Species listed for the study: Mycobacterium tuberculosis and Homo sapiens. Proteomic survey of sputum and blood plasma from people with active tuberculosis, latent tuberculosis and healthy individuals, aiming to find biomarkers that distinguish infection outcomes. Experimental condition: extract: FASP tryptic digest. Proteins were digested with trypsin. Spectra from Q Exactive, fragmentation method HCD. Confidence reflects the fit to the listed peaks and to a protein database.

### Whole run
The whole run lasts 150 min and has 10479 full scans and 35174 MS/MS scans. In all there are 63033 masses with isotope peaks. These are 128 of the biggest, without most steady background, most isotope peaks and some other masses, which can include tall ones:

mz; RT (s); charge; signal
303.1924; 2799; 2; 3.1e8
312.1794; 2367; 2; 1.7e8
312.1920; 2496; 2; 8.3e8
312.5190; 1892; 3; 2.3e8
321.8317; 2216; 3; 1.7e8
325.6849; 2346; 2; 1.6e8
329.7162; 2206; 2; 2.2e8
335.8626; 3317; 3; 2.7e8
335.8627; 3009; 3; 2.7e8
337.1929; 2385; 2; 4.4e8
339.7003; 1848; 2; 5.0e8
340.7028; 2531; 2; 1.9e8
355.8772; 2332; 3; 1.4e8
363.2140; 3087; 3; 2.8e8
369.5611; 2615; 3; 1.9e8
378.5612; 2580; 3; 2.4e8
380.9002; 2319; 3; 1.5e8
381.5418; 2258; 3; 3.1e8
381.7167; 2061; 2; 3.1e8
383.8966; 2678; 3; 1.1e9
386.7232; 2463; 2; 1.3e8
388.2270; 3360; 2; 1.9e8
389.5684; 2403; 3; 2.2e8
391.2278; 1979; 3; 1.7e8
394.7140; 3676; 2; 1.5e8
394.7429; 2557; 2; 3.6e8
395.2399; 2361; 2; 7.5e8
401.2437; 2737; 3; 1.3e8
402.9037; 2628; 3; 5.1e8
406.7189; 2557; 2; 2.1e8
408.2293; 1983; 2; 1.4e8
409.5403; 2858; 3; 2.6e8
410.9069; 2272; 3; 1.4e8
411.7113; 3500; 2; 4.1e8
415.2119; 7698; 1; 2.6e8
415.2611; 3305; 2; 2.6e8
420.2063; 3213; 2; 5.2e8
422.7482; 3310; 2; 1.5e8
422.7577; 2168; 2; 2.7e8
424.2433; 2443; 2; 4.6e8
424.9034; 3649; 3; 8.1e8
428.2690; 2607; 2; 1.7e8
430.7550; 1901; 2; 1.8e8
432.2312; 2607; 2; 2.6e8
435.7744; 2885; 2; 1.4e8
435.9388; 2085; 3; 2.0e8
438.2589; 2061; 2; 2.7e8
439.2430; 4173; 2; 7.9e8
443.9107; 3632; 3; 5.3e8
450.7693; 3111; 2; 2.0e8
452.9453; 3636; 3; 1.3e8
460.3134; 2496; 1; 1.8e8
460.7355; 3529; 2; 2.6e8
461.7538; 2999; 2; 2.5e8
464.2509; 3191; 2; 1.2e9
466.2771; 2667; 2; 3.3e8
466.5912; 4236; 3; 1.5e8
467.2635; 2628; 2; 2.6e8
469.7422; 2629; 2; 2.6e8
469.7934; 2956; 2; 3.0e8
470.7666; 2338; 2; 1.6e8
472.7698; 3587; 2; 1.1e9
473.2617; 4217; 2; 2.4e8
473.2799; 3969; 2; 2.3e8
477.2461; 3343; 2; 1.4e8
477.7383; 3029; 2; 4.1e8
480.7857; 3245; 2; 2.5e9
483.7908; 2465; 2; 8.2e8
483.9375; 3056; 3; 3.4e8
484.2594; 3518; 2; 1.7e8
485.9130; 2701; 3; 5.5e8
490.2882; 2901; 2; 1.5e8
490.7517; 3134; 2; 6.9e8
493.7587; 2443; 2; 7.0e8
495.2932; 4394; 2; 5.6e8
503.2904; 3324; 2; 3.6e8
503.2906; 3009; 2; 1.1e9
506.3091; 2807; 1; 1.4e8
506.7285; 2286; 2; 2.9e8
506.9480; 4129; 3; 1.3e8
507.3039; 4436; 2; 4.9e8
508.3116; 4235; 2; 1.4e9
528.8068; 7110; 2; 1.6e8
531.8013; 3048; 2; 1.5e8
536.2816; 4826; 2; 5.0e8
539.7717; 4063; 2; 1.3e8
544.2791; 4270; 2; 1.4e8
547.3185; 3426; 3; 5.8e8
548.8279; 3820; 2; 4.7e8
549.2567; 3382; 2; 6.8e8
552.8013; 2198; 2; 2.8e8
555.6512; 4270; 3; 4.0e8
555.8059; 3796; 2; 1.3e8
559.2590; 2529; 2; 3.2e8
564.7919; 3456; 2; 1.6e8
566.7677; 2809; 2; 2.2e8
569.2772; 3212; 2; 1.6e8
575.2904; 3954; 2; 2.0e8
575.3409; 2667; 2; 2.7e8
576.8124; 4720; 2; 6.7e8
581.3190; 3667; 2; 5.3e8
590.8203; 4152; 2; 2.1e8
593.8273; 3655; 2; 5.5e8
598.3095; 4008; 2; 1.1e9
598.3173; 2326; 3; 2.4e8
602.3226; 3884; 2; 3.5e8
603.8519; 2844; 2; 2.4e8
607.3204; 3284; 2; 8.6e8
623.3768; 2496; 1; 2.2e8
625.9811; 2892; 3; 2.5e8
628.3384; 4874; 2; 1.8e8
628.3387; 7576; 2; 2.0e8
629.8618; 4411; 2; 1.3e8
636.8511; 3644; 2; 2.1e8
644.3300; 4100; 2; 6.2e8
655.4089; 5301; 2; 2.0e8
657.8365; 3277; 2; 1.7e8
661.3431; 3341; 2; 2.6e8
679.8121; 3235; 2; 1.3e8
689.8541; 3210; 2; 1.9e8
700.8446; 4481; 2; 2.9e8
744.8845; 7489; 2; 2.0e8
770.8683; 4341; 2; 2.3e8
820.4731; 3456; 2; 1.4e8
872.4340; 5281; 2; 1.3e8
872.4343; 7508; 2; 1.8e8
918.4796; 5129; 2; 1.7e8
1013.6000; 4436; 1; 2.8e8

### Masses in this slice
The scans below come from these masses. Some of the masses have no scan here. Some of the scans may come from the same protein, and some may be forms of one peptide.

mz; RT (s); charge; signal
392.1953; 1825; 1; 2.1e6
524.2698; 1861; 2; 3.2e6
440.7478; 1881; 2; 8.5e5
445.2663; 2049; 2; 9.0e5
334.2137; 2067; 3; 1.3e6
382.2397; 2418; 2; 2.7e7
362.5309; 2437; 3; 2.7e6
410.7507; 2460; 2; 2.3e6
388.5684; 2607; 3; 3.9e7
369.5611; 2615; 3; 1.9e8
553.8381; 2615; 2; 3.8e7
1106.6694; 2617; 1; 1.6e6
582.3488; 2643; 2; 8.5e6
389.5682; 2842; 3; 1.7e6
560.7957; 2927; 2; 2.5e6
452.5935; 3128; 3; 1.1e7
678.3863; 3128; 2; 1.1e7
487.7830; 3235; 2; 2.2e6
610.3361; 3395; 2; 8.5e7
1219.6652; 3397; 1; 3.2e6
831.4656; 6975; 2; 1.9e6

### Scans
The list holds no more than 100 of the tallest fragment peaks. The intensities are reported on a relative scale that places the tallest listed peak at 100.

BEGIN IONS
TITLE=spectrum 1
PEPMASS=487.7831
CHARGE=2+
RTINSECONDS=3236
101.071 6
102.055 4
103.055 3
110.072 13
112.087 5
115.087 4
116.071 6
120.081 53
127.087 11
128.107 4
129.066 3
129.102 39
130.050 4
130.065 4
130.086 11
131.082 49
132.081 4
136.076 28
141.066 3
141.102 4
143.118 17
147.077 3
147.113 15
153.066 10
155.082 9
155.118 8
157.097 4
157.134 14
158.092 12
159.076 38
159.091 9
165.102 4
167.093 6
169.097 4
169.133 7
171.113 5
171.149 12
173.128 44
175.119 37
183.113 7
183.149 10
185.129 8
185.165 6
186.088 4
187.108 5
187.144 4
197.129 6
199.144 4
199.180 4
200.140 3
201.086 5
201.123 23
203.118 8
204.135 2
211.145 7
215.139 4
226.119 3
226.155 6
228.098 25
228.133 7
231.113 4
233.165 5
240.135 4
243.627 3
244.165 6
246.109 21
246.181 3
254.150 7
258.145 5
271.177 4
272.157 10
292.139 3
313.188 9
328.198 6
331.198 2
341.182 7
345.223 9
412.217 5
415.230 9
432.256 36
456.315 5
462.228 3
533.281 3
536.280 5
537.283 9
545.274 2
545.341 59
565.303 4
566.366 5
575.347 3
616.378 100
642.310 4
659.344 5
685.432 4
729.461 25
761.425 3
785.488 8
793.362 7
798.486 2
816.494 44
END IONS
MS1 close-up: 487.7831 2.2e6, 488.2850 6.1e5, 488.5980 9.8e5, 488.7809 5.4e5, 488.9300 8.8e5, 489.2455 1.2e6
Assigned peaks: 175.119 [y1], 345.223 [y3], 432.256 [y4], 545.341 [y5], 616.378 [y6], 729.461 [y7], 816.494 [y8], 159.076 [b2], 246.109 [b3], 158.092 [y1-NH3], 271.177 [y2-NH3], 328.198 [y3-NH3], 415.230 [y4-NH3], 798.486 [y8-H2O], 141.066 [b2-H2O], 228.098 [b3-H2O], 341.182 [b4-H2O], 412.217 [b5-H2O], 131.082 [a2], 143.118 [internal GL-CO], 157.134 [internal LA-CO], 171.113 [internal GL], 173.128 [internal SL-CO], 183.113 [internal SL-H2O], 185.129 [internal LA], 201.123 [internal SL], 240.135 [internal ISG-H2O], 258.145 [internal ISG], 112.087 [imm R-NH3]
Candidate: SASLAISGLR [0.90]
Source protein: Immunoglobulin lambda variable 1-47 (IGLV1-47, P01700)

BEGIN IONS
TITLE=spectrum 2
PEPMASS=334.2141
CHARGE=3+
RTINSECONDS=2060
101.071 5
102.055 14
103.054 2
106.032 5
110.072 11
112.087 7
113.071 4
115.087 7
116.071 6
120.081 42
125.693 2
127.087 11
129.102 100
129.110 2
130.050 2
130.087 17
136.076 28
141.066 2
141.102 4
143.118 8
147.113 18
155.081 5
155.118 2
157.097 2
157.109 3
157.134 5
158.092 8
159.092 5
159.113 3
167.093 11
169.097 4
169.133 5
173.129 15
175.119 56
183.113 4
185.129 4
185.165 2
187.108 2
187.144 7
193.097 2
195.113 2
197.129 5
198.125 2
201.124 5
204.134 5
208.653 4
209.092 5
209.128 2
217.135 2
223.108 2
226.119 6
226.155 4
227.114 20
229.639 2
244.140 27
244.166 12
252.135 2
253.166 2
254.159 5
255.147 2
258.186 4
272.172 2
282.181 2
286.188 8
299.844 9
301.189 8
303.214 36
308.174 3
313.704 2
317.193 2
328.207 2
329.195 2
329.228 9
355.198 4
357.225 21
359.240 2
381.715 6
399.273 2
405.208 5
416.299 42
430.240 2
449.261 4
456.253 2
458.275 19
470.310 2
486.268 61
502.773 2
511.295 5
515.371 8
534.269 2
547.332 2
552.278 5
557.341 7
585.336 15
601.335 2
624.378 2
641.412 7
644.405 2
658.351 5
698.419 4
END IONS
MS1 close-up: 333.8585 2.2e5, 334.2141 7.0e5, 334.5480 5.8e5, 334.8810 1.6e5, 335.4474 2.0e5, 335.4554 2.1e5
Assigned peaks: 175.119 [y1], 303.214 [y2], 416.299 [y3], 208.653 [y3++], 515.371 [y4], 258.186 [y4++], 644.405 [y5], 244.140 [b2], 357.225 [b3], 486.268 [b4], 585.336 [b5], 698.419 [b6], 157.109 [y1-H2O], 158.092 [y1-NH3], 286.188 [y2-NH3], 399.273 [y3-NH3], 313.704 [y5-H2O++], 227.114 [b2-NH3], 329.228 [a3], 458.275 [a4], 557.341 [a5], 328.207 [parent-H2O+++], 102.055 [imm E], 112.087 [imm R-NH3]
Candidate: SRIEVLKR [0.99]
Source protein: Fibrinogen alpha chain (FGA, P02671)

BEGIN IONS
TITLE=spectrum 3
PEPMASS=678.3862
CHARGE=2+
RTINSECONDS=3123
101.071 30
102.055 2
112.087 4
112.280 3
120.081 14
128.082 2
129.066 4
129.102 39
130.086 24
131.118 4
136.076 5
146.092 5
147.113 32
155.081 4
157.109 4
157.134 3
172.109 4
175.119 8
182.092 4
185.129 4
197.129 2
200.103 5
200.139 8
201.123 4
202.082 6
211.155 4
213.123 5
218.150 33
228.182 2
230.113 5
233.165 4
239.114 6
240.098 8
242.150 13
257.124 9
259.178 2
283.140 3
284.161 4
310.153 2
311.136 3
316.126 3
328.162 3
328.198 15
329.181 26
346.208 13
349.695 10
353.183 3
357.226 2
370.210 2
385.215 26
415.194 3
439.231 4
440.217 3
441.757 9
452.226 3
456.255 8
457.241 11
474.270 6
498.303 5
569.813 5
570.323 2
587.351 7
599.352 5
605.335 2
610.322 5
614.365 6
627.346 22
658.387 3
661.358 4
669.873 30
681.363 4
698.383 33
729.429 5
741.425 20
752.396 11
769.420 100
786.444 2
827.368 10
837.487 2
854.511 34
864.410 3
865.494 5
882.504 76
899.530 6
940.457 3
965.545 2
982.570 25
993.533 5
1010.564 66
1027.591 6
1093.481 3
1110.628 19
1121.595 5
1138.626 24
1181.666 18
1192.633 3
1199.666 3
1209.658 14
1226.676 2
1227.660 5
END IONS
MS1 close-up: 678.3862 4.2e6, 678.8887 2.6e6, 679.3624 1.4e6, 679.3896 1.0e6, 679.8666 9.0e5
Assigned peaks: 147.113 [y1], 218.150 [y2], 346.208 [y3], 474.270 [y4], 587.351 [y5], 658.387 [y6], 729.429 [y7], 1199.666 [y11], 385.215 [b3], 498.303 [b4], 627.346 [b5], 698.383 [b6], 349.695 [b6++], 769.420 [b7], 882.504 [b8], 441.757 [b8++], 1010.564 [b9], 1138.626 [b10], 569.813 [b10++], 1209.658 [b11], 605.335 [b11++], 129.102 [y1-H2O], 130.086 [y1-NH3], 200.139 [y2-H2O], 201.123 [y2-NH3], 328.198 [y3-H2O], 329.181 [y3-NH3], 456.255 [y4-H2O], 457.241 [y4-NH3], 570.323 [y5-NH3], 610.322 [b5-NH3], 681.363 [b6-NH3], 752.396 [b7-NH3], 993.533 [b9-NH3], 1121.595 [b10-NH3], 1192.633 [b11-NH3], 228.182 [a2], 357.226 [a3], 599.352 [a5], 741.425 [a7], 854.511 [a8], 982.570 [a9], 1110.628 [a10], 1181.666 [a11], 669.873 [parent-NH3++], 157.134 [internal AL-CO], 172.109 [internal QA-CO], 185.129 [internal AL], 200.103 [internal QA], 242.150 [internal LQ], 257.124 [internal QQ], 328.162 [internal QQA], 370.210 [internal LQQ], 101.071 [imm Q], 102.055 [imm E], 112.087 [imm R-NH3]
Candidate: RVELEAALQQAK [0.99]
Source protein: Keratin, type II cytoskeletal 4 (KRT4, P19013) (or a close relative), a common contaminant

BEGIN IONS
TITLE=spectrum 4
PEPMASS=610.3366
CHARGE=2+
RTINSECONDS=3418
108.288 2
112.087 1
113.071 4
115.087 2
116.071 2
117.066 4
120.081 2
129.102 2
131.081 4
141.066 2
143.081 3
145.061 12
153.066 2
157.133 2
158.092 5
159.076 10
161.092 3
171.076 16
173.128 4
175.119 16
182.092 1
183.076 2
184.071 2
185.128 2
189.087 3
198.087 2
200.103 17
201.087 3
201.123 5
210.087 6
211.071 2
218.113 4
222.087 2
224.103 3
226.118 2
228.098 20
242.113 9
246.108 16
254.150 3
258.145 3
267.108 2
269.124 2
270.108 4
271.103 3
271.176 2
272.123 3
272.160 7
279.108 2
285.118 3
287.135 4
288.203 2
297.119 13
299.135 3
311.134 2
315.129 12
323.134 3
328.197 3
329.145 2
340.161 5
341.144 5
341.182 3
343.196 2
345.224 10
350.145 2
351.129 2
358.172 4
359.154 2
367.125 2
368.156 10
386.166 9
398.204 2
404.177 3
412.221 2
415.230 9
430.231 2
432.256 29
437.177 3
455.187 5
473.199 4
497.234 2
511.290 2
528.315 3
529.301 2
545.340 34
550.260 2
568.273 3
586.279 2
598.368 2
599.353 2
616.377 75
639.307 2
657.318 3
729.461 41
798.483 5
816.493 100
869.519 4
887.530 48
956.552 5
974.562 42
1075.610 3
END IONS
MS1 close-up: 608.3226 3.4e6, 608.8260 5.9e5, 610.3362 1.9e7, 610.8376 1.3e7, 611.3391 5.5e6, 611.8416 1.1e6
Compared with scan 1, this peptide measures about 245.11 Da heavier. Shared peaks include scan 1's y1, y3, y4, y5, y6, y7 and y8. Shifted by that mass: scan 1's b2 to 404.177 (b5 here).
Assigned peaks: 175.119 [y1], 288.203 [y2], 345.224 [y3], 432.256 [y4], 545.340 [y5], 616.377 [y6], 729.461 [y7], 816.493 [y8], 887.530 [y9], 974.562 [y10], 1075.610 [y11], 145.061 [b2], 246.108 [b3], 404.177 [b5], 158.092 [y1-NH3], 271.176 [y2-NH3], 328.197 [y3-NH3], 415.230 [y4-NH3], 528.315 [y5-NH3], 598.368 [y6-H2O], 599.353 [y6-NH3], 798.483 [y8-H2O], 869.519 [y9-H2O], 956.552 [y10-H2O], 529.301 [y11-H2O++], 228.098 [b3-H2O], 315.129 [b4-H2O], 386.166 [b5-H2O], 473.199 [b6-H2O], 586.279 [b7-H2O], 657.318 [b8-H2O], 117.066 [a2], 218.113 [a3], 131.081 [internal GT-CO], 141.066 [internal GT-H2O], 157.133 [internal LA-CO], 159.076 [internal GT], 161.092 [internal TS-CO], 171.076 [internal TS-H2O], 173.128 [internal SL-CO], 185.128 [internal LA], 189.087 [internal TS], 201.123 [internal SL], 254.150 [internal ASL-H2O], 258.145 [internal ISG], 272.160 [internal ASL], 343.196 [internal ASLA], 112.087 [imm R-NH3]
Candidate: SGTSASLAISGLR [0.99]
Source protein: Immunoglobulin lambda variable 1-47 (IGLV1-47, P01700)

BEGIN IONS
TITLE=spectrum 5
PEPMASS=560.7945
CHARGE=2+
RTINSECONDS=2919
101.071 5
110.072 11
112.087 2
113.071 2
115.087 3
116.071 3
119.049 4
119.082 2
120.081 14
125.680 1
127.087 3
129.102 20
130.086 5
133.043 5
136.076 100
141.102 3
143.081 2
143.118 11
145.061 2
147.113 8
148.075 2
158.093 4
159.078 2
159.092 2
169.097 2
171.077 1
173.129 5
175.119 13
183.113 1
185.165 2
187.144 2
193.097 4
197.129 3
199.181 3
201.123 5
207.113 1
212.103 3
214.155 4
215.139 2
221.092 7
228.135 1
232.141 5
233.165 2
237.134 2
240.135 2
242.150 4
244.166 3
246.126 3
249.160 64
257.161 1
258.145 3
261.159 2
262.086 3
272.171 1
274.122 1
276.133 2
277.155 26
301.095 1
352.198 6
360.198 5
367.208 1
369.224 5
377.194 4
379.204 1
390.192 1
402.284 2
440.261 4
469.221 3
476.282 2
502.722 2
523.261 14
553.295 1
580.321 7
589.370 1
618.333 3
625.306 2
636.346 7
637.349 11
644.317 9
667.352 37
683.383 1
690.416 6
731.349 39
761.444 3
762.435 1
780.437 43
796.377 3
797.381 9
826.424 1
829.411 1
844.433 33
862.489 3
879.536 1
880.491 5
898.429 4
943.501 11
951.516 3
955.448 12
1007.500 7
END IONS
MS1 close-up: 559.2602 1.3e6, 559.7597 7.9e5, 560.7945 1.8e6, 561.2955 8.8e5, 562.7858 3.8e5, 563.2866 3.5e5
Assigned peaks: 116.071 [y1], 272.171 [y2], 369.224 [y3], 440.261 [y4], 644.317 [y6], 731.349 [y7], 844.433 [y8], 1007.500 [y9], 277.155 [b2], 352.198 [y3-NH3], 580.321 [y6-CH4SO], 667.352 [y7-CH4SO], 780.437 [y8-CH4SO], 826.424 [y8-H2O], 943.501 [y9-CH4SO], 249.160 [a2], 141.102 [internal AP-CO], 145.061 [internal SG], 169.097 [internal AP], 173.129 [internal IS-CO], 183.113 [internal IS-H2O], 201.123 [internal IS], 240.135 [internal ISG-H2O], 258.145 [internal ISG], 112.087 [imm R-NH3], 136.076 [imm Y]
Candidate: IYISGM(ox)APRP [0.99]
Source protein: Vitronectin (VTN, P04004)

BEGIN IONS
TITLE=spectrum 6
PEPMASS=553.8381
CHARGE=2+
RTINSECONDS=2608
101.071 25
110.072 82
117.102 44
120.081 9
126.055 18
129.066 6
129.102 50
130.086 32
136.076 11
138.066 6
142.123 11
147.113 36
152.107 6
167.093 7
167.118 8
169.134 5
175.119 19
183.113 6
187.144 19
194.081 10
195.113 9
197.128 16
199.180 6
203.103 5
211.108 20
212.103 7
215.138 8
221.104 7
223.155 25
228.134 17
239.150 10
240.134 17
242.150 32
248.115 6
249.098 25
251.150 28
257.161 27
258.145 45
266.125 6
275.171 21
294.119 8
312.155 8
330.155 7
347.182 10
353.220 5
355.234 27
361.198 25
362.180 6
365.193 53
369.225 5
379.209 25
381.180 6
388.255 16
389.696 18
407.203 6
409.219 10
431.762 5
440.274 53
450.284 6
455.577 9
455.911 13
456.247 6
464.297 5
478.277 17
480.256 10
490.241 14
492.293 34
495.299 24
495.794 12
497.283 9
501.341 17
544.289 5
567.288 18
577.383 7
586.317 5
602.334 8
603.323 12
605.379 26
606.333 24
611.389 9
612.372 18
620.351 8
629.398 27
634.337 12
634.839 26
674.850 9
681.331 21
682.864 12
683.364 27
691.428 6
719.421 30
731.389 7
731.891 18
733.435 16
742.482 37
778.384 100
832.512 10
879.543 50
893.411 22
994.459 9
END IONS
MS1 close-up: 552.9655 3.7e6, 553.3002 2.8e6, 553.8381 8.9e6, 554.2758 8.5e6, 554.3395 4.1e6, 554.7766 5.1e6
Assigned peaks: 147.113 [y1], 275.171 [y2], 388.255 [y3], 501.341 [y4], 629.398 [y5], 742.482 [y6], 879.543 [y7], 440.274 [y7++], 228.134 [b2], 365.193 [b3], 478.277 [b4], 606.333 [b5], 719.421 [b6], 832.512 [b7], 129.102 [y1-H2O], 130.086 [y1-NH3], 257.161 [y2-H2O], 258.145 [y2-NH3], 612.372 [y5-NH3], 431.762 [y7-NH3++], 495.794 [y8-NH3++], 211.108 [b2-NH3], 347.182 [b3-H2O], 450.284 [a4], 691.428 [a6], 355.234 [internal IQL], 379.209 [internal QHI], 492.293 [internal HIQL], 101.071 [imm Q], 110.072 [imm H]
Candidate: VQHIQLLQK [0.99]
Source protein: Fibrinogen alpha chain (FGA, P02671)
Likely co-fragmented peptide: LTDPNSAFSR, charge 2, m/z 554.28; its peaks: 175.119 [y1], 215.138 [b2], 409.219 [y3], 480.256 [y4], 567.288 [y5], 681.331 [y6], 778.384 [y7], 893.411 [y8], 994.459 [y9]

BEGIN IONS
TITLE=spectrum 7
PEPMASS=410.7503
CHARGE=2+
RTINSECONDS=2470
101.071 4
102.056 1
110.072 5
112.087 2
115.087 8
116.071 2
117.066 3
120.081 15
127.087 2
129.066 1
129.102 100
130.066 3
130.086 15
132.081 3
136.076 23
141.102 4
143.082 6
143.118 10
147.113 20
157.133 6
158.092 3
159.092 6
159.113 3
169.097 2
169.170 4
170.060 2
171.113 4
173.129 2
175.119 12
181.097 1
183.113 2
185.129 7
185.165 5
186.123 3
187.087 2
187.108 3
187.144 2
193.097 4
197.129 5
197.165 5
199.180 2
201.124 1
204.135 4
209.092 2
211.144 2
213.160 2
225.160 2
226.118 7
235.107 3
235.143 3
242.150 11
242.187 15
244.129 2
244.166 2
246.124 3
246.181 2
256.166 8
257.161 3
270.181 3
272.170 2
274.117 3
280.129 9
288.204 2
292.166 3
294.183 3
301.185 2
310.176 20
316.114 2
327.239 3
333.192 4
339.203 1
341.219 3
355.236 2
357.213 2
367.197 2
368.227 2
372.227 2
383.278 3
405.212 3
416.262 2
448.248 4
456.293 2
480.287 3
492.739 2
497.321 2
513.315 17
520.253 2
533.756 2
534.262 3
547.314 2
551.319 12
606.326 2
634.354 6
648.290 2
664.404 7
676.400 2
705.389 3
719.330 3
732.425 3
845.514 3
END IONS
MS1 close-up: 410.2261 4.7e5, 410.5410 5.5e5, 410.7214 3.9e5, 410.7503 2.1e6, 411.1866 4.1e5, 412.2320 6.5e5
Assigned peaks: 147.113 [y1], 310.176 [y2], 480.287 [y4], 551.319 [y5], 664.404 [y6], 270.181 [b2], 341.219 [b3], 130.086 [y1-NH3], 292.166 [y2-H2O], 129.102 [a1], 242.187 [a2], 115.087 [internal AA-CO], 143.082 [internal AA], 143.118 [internal AV-CO], 157.133 [internal LA-CO], 171.113 [internal AV], 185.129 [internal LA], 242.150 [internal AAV], 256.166 [internal LAA], 355.236 [internal LAAV], 405.212 [internal AAVY], 136.076 [imm Y]
Candidate: (cam)-VLAAVYK [0.90]
Source protein: Fructose-bisphosphate aldolase A (ALDOA, P04075) (or a close relative)

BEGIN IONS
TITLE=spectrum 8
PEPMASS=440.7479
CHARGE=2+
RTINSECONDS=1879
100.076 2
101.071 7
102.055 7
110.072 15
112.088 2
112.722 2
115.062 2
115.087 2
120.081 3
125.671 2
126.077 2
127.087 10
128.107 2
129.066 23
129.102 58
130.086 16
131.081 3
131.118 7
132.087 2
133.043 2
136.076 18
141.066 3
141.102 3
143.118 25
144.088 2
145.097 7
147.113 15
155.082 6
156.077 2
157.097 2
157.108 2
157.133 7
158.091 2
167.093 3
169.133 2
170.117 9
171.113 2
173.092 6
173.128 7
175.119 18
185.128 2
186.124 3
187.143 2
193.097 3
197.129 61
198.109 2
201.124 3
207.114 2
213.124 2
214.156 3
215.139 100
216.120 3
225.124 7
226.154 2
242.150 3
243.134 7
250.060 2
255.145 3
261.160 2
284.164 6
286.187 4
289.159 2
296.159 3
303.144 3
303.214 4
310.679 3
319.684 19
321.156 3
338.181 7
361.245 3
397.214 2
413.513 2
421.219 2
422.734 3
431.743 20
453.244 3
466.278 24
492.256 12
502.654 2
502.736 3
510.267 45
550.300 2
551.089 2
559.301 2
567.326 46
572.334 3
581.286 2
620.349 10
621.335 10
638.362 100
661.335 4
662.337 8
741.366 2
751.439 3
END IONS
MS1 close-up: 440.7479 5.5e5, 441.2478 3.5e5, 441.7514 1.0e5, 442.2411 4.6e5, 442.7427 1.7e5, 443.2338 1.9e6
Assigned peaks: 147.113 [y1], 303.214 [y2], 466.278 [y3], 567.326 [y4], 284.164 [y4++], 638.362 [y5], 319.684 [y5++], 751.439 [y6], 243.134 [b2], 129.102 [y1-H2O], 130.086 [y1-NH3], 286.187 [y2-NH3], 550.300 [y4-NH3], 620.349 [y5-H2O], 621.335 [y5-NH3], 310.679 [y5-H2O++], 225.124 [b2-H2O], 296.159 [b3-H2O], 102.055 [a1], 215.139 [a2], 431.743 [parent-H2O++], 145.097 [internal AT-CO], 155.082 [internal AT-H2O], 157.133 [internal IA-CO], 173.092 [internal AT], 185.128 [internal IA], 421.219 [internal TYR], 492.256 [internal ATYR], 112.088 [imm R-NH3], 136.076 [imm Y]
Candidate: EIATYRK [0.99]
Source protein: Keratin, type II cytoskeletal 4 (KRT4, P19013) (or a close relative), a common contaminant

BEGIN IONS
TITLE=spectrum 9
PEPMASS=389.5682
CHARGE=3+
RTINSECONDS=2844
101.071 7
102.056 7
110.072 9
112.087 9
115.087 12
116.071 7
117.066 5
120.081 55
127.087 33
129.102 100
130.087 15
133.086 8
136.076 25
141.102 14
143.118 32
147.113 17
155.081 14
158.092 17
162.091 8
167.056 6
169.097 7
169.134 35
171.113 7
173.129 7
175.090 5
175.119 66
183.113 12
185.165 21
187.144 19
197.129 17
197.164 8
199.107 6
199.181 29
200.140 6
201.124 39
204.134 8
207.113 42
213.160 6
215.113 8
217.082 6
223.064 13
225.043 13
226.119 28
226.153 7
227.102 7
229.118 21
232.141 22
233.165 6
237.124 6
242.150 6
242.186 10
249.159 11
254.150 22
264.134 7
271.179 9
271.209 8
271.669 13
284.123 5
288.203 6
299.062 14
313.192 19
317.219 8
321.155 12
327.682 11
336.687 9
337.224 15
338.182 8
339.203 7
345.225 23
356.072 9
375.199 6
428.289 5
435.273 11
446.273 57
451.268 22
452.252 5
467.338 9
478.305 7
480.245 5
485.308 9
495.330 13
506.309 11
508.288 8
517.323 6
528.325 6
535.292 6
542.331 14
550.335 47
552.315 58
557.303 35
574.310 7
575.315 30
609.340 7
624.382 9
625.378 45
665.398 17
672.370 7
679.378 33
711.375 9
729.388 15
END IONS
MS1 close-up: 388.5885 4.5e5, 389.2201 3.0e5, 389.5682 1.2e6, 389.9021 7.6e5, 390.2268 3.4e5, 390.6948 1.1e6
Assigned peaks: 175.119 [y1], 232.141 [y2], 345.225 [y3], 446.273 [y4], 575.315 [y5], 672.370 [y6], 336.687 [y6++], 729.388 [y7], 242.186 [b2], 495.330 [b5], 158.092 [y1-NH3], 215.113 [y2-NH3], 557.303 [y5-H2O], 327.682 [y6-H2O++], 711.375 [y7-H2O], 478.305 [b5-NH3], 467.338 [a5], 254.150 [internal PVG], 284.123 [internal GPE], 480.245 [internal PVGPE], 102.056 [imm E], 112.087 [imm R-NH3]
Candidate: KIPVGPETLGR [0.99]
Source protein: ATP synthase F(1) complex subunit beta, mitochondrial (ATP5F1B, P06576)

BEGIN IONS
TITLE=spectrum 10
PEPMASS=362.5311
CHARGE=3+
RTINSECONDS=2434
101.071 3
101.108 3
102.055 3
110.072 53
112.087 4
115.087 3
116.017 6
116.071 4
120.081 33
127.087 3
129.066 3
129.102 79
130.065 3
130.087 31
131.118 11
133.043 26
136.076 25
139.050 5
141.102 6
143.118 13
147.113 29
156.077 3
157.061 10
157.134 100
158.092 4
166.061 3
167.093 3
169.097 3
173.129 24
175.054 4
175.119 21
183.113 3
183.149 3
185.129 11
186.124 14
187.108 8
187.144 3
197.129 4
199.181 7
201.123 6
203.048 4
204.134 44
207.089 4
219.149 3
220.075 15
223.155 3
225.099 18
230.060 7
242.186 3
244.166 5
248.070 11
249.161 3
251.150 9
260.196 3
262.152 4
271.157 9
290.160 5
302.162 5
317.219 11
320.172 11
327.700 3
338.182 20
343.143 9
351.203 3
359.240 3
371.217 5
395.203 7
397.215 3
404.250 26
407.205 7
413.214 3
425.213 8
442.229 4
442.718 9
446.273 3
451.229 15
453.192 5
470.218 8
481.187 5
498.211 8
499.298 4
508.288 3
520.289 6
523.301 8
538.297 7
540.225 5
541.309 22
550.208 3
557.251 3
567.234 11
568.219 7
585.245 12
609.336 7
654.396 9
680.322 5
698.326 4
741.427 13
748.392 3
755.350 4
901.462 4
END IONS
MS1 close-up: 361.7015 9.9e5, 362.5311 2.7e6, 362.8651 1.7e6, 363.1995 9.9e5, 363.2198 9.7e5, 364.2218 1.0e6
Assigned peaks: 147.113 [y1], 541.309 [y4], 271.157 [y4++], 654.396 [y5], 327.700 [y5++], 741.427 [y6], 371.217 [y6++], 901.462 [y7], 451.229 [y7++], 185.129 [b2], 129.102 [y1-H2O], 130.087 [y1-NH3], 116.071 [y2-NH3++], 523.301 [y4-H2O], 262.152 [y4-H2O++], 442.229 [y7-H2O++], 442.718 [y7-NH3++], 157.134 [a2], 395.203 [internal SLH(cam)], 508.288 [internal LH(cam)VT], 101.108 [imm K], 110.072 [imm H], 133.043 [imm C(cam)]
Candidate: IAC(cam)SLH(cam)VTK [0.20]; or IAC(cam)SLHVTK(cam) [0.10]
The peaks do not settle the modification site.
Source protein: Oxidoreductase NAD-binding domain-containing protein 1 (OXNAD1, Q96HP4), if the peptide is right

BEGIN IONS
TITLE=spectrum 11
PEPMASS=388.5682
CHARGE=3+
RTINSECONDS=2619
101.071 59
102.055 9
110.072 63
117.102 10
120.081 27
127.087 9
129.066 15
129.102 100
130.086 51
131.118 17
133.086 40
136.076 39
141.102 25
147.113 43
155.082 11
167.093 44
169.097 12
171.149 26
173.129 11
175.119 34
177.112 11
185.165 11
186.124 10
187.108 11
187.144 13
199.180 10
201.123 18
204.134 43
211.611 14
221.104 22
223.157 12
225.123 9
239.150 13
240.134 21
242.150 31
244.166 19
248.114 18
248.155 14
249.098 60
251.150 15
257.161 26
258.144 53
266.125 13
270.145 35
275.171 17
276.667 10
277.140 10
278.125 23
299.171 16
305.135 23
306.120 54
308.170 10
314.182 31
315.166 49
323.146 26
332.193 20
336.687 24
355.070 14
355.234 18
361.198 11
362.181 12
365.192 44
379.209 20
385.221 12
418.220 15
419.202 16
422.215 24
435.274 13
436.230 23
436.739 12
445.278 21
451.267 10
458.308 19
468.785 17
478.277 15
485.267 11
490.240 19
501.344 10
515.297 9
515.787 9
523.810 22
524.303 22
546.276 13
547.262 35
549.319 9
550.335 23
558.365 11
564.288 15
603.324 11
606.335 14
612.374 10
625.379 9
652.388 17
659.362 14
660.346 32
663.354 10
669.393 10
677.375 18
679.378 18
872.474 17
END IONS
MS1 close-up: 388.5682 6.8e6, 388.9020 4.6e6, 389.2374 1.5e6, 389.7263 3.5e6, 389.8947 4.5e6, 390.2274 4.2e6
Assigned peaks: nothing assigned
Candidate: no reliable match

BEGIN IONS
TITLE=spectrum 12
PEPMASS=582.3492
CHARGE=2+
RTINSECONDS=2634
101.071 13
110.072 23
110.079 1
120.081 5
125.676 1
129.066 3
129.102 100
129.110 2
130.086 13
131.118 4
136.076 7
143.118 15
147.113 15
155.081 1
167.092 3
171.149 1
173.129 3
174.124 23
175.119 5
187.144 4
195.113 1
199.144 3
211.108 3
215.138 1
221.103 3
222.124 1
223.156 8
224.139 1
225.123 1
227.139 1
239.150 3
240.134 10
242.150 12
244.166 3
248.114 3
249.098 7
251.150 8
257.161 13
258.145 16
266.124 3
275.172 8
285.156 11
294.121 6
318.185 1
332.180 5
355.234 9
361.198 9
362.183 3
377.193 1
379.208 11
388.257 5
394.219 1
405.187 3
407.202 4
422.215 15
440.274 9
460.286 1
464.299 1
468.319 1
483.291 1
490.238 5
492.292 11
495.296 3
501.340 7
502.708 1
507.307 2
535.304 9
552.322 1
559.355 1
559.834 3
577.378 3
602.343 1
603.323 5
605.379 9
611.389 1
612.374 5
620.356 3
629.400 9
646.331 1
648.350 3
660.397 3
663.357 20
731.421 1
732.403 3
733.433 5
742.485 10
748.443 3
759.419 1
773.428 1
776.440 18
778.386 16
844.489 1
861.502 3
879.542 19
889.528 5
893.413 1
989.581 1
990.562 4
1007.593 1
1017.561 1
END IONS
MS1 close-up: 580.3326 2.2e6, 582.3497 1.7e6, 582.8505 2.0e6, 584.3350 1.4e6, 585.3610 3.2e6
Relative to scan 6, this peptide measures about 57.02 Da heavier. Shared peaks include scan 6's y1, y2, y3, y4, y5, y6, y7 and y7++. Shifted by that mass: that scan's b2 to 285.156, b3 to 422.215, b4 to 535.304, b5 to 663.357, b6 to 776.440.
Assigned peaks: 147.113 [y1], 275.172 [y2], 388.257 [y3], 501.340 [y4], 629.400 [y5], 742.485 [y6], 879.542 [y7], 440.274 [y7++], 1007.593 [y8], 285.156 [b2], 422.215 [b3], 535.304 [b4], 663.357 [b5], 332.180 [b5++], 776.440 [b6], 889.528 [b7], 130.086 [y1-NH3], 258.145 [y2-NH3], 612.374 [y5-NH3], 990.562 [y8-NH3], 405.187 [b3-NH3], 646.331 [b5-NH3], 759.419 [b6-NH3], 129.102 [a1], 257.161 [a2], 394.219 [a3], 507.307 [a4], 748.443 [a6], 223.156 [internal HI-CO], 242.150 [internal IQ], 251.150 [internal HI], 266.124 [internal QH], 355.234 [internal IQL], 379.208 [internal QHI], 468.319 [internal IQLL], 483.291 [internal QLLQ], 492.292 [internal HIQL], 101.071 [imm Q], 110.072 [imm H]
Candidate: (cam)-VQHIQLLQK [0.90]
Source protein: Fibrinogen alpha chain (FGA, P02671)

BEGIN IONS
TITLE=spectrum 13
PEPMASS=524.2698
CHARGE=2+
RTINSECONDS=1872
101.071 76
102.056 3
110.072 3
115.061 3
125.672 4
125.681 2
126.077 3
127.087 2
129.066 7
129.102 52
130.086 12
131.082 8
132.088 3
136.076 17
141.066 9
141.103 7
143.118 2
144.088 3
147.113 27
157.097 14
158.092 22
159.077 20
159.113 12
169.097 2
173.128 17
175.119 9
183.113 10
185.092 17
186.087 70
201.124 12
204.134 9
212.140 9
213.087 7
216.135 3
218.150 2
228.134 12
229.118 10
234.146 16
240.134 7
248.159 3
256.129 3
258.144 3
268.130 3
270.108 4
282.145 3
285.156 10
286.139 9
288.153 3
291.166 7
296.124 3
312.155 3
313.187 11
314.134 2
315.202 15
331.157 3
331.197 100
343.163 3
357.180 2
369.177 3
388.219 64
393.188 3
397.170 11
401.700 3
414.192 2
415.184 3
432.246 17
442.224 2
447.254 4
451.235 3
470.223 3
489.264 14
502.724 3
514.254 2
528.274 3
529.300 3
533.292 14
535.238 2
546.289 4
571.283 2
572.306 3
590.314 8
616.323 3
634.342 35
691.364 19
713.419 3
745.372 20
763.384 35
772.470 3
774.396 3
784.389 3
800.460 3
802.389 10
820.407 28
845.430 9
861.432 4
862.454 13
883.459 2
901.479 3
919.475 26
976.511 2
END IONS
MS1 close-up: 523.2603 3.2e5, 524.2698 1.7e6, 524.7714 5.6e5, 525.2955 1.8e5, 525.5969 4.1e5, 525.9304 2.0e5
Assigned peaks: 147.113 [y1], 234.146 [y2], 331.197 [y3], 432.246 [y4], 533.292 [y5], 634.342 [y6], 763.384 [y7], 862.454 [y8], 919.475 [y9], 129.066 [b1], 186.087 [b2], 285.156 [b3], 129.102 [y1-H2O], 130.086 [y1-NH3], 216.135 [y2-H2O], 313.187 [y3-H2O], 258.144 [y5-H2O++], 745.372 [y7-H2O], 845.430 [y8-NH3], 451.235 [y9-H2O++], 101.071 [a1], 158.092 [a2], 157.097 [internal GV], 185.092 [internal PS], 201.124 [internal VE-CO], 229.118 [internal VE], 268.130 [internal GVE-H2O], 286.139 [internal GVE], 102.056 [imm E]
Candidate: (cam)-AGVETTTPSK [0.70]
Source protein: Immunoglobulin lambda constant 2 (IGLC2, P0DOY2) (or a close relative), if the peptide is right

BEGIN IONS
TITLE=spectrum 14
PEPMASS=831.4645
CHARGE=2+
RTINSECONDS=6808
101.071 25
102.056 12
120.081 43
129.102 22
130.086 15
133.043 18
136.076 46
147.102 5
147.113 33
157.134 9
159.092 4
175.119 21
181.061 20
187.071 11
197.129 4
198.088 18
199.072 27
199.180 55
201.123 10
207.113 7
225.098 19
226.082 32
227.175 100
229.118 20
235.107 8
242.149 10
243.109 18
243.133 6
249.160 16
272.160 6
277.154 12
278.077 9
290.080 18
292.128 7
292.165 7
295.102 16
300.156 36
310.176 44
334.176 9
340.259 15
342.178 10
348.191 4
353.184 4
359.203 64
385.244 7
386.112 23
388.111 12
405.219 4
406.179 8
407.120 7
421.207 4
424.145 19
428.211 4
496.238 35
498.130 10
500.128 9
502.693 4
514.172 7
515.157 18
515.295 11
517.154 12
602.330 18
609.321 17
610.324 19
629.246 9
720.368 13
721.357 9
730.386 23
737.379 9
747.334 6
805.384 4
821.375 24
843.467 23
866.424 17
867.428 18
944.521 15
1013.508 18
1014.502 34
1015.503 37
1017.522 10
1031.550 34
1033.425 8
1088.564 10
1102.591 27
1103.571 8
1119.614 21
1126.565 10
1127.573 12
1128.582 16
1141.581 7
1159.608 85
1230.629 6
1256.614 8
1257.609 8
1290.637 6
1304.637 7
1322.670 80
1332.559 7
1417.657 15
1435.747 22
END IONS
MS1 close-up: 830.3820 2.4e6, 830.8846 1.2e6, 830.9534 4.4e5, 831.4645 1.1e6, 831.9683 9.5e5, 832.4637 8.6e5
Assigned peaks: 175.119 [y1], 359.203 [y3], 515.295 [y5], 602.330 [y6], 730.386 [y7], 843.467 [y8], 1017.522 [y10], 1088.564 [y11], 1159.608 [y12], 1322.670 [y13], 1435.747 [y14], 227.175 [b2], 340.259 [b3], 342.178 [y3-NH3], 199.180 [a2], 348.191 [internal IYA], 101.071 [imm Q], 136.076 [imm Y]
Candidate: LLIYAASSLQSGVPSR [0.99]
Source protein: Immunoglobulin kappa variable 1-39 (IGKV1-39, P01597) (or a close relative)

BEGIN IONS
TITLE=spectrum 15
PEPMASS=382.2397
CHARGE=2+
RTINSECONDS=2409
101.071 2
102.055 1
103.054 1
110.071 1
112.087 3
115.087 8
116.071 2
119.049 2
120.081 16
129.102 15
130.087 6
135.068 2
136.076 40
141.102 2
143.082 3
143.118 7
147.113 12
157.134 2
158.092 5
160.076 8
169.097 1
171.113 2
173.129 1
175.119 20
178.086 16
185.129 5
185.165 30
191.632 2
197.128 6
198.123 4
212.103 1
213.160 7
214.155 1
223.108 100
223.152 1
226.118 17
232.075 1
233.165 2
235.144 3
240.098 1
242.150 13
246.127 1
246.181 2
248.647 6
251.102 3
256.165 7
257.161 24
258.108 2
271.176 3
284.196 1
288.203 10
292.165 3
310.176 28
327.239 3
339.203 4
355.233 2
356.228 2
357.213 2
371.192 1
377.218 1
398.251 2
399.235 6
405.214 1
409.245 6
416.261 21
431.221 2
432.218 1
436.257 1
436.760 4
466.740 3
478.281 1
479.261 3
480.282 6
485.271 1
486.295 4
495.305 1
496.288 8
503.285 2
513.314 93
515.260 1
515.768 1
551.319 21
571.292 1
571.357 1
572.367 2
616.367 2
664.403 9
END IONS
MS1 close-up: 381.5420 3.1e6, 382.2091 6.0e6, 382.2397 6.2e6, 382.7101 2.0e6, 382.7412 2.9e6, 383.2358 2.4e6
Relative to scan 7, the neutral mass is about 57.02 Da lighter. Shared peaks include scan 7's y1, y2, y4, y5 and y6. Shifted by that mass: that scan's b2 to 213.160, b3 to 284.196.
Assigned peaks: 147.113 [y1], 310.176 [y2], 409.245 [y3], 480.282 [y4], 551.319 [y5], 664.403 [y6], 213.160 [b2], 284.196 [b3], 355.233 [b4], 129.102 [y1-H2O], 130.087 [y1-NH3], 292.165 [y2-H2O], 185.165 [a2], 327.239 [a4], 242.150 [internal AAV], 256.165 [internal LAA], 405.214 [internal AAVY], 136.076 [imm Y]
Candidate: VLAAVYK [0.99]
Source protein: Fructose-bisphosphate aldolase A (ALDOA, P04075) (or a close relative)

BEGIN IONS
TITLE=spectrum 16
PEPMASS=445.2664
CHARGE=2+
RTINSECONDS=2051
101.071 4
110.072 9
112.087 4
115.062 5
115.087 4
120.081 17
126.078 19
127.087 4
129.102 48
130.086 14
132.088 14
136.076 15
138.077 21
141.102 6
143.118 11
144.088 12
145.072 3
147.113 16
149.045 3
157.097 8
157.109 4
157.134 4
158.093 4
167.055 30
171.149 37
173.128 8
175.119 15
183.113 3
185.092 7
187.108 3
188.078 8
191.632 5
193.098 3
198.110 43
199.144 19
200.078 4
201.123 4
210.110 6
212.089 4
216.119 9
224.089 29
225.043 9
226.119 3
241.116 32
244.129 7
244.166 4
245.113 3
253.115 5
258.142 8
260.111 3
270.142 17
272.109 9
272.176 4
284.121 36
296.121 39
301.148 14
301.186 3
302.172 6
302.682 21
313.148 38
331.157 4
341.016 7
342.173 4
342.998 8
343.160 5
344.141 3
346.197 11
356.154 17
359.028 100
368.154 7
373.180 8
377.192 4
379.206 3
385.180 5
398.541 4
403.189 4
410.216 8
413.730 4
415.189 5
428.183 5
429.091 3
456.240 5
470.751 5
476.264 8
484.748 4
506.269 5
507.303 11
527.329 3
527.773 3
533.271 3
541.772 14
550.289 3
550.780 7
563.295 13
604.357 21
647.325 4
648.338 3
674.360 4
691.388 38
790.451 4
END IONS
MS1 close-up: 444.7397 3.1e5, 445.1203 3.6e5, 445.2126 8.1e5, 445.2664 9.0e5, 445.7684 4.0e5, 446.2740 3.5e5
Assigned peaks: 147.113 [y1], 507.303 [y4], 604.357 [y5], 302.682 [y5++], 691.388 [y6], 346.197 [y6++], 790.451 [y7], 199.144 [b2], 129.102 [y1-H2O], 130.086 [y1-NH3], 674.360 [y6-NH3], 171.149 [a2], 112.087 [imm R-NH3], 120.081 [imm F]
Candidate: VVSPGFRK [0.99]
Source protein: Mucin-5AC (MUC5AC, P98088)

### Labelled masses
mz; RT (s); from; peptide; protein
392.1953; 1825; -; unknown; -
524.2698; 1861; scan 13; (cam)-AGVETTTPSK (uncertain); IGLC2 (or a close relative), if the peptide is right
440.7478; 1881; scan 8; EIATYRK; KRT4 (or a close relative), a contaminant
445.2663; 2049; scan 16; VVSPGFRK; MUC5AC
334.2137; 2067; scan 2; SRIEVLKR; FGA
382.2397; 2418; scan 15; VLAAVYK; ALDOA (or a close relative)
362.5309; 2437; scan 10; IAC(cam)SLH(cam)VTK (only a guess); OXNAD1, if the peptide is right
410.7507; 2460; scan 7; (cam)-VLAAVYK; ALDOA (or a close relative)
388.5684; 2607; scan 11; unknown; -
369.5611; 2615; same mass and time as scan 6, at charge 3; VQHIQLLQK; FGA
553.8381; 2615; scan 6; VQHIQLLQK; FGA
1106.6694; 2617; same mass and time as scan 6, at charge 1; VQHIQLLQK; FGA
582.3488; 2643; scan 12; (cam)-VQHIQLLQK; FGA
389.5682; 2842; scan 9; KIPVGPETLGR; ATP5F1B
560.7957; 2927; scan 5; IYISGM(ox)APRP; VTN
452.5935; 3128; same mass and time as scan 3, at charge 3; RVELEAALQQAK; KRT4 (or a close relative), a contaminant
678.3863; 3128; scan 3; RVELEAALQQAK; KRT4 (or a close relative), a contaminant
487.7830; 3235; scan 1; SASLAISGLR; IGLV1-47
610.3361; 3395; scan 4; SGTSASLAISGLR; IGLV1-47
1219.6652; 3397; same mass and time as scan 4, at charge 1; SGTSASLAISGLR; IGLV1-47
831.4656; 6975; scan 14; LLIYAASSLQSGVPSR; IGKV1-39 (or a close relative)

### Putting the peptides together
- Scans 1 and 4: 2 peptides of Immunoglobulin lambda variable 1-47 (IGLV1-47, P01700). These scans cover residues 87-99 of its 117 residues.
- Scans 2, 6 and 12: 2 peptides of Fibrinogen alpha chain (FGA, P02671). These scans cover residues 136-143 and 149-157 of its 866 residues.
- Scans 3 and 8: 2 peptides of Keratin, type II cytoskeletal 4 (KRT4, P19013), a common contaminant. These scans cover residues 401-412 and 435-441 of its 520 residues. 1 of the peptides could also come from a close relative.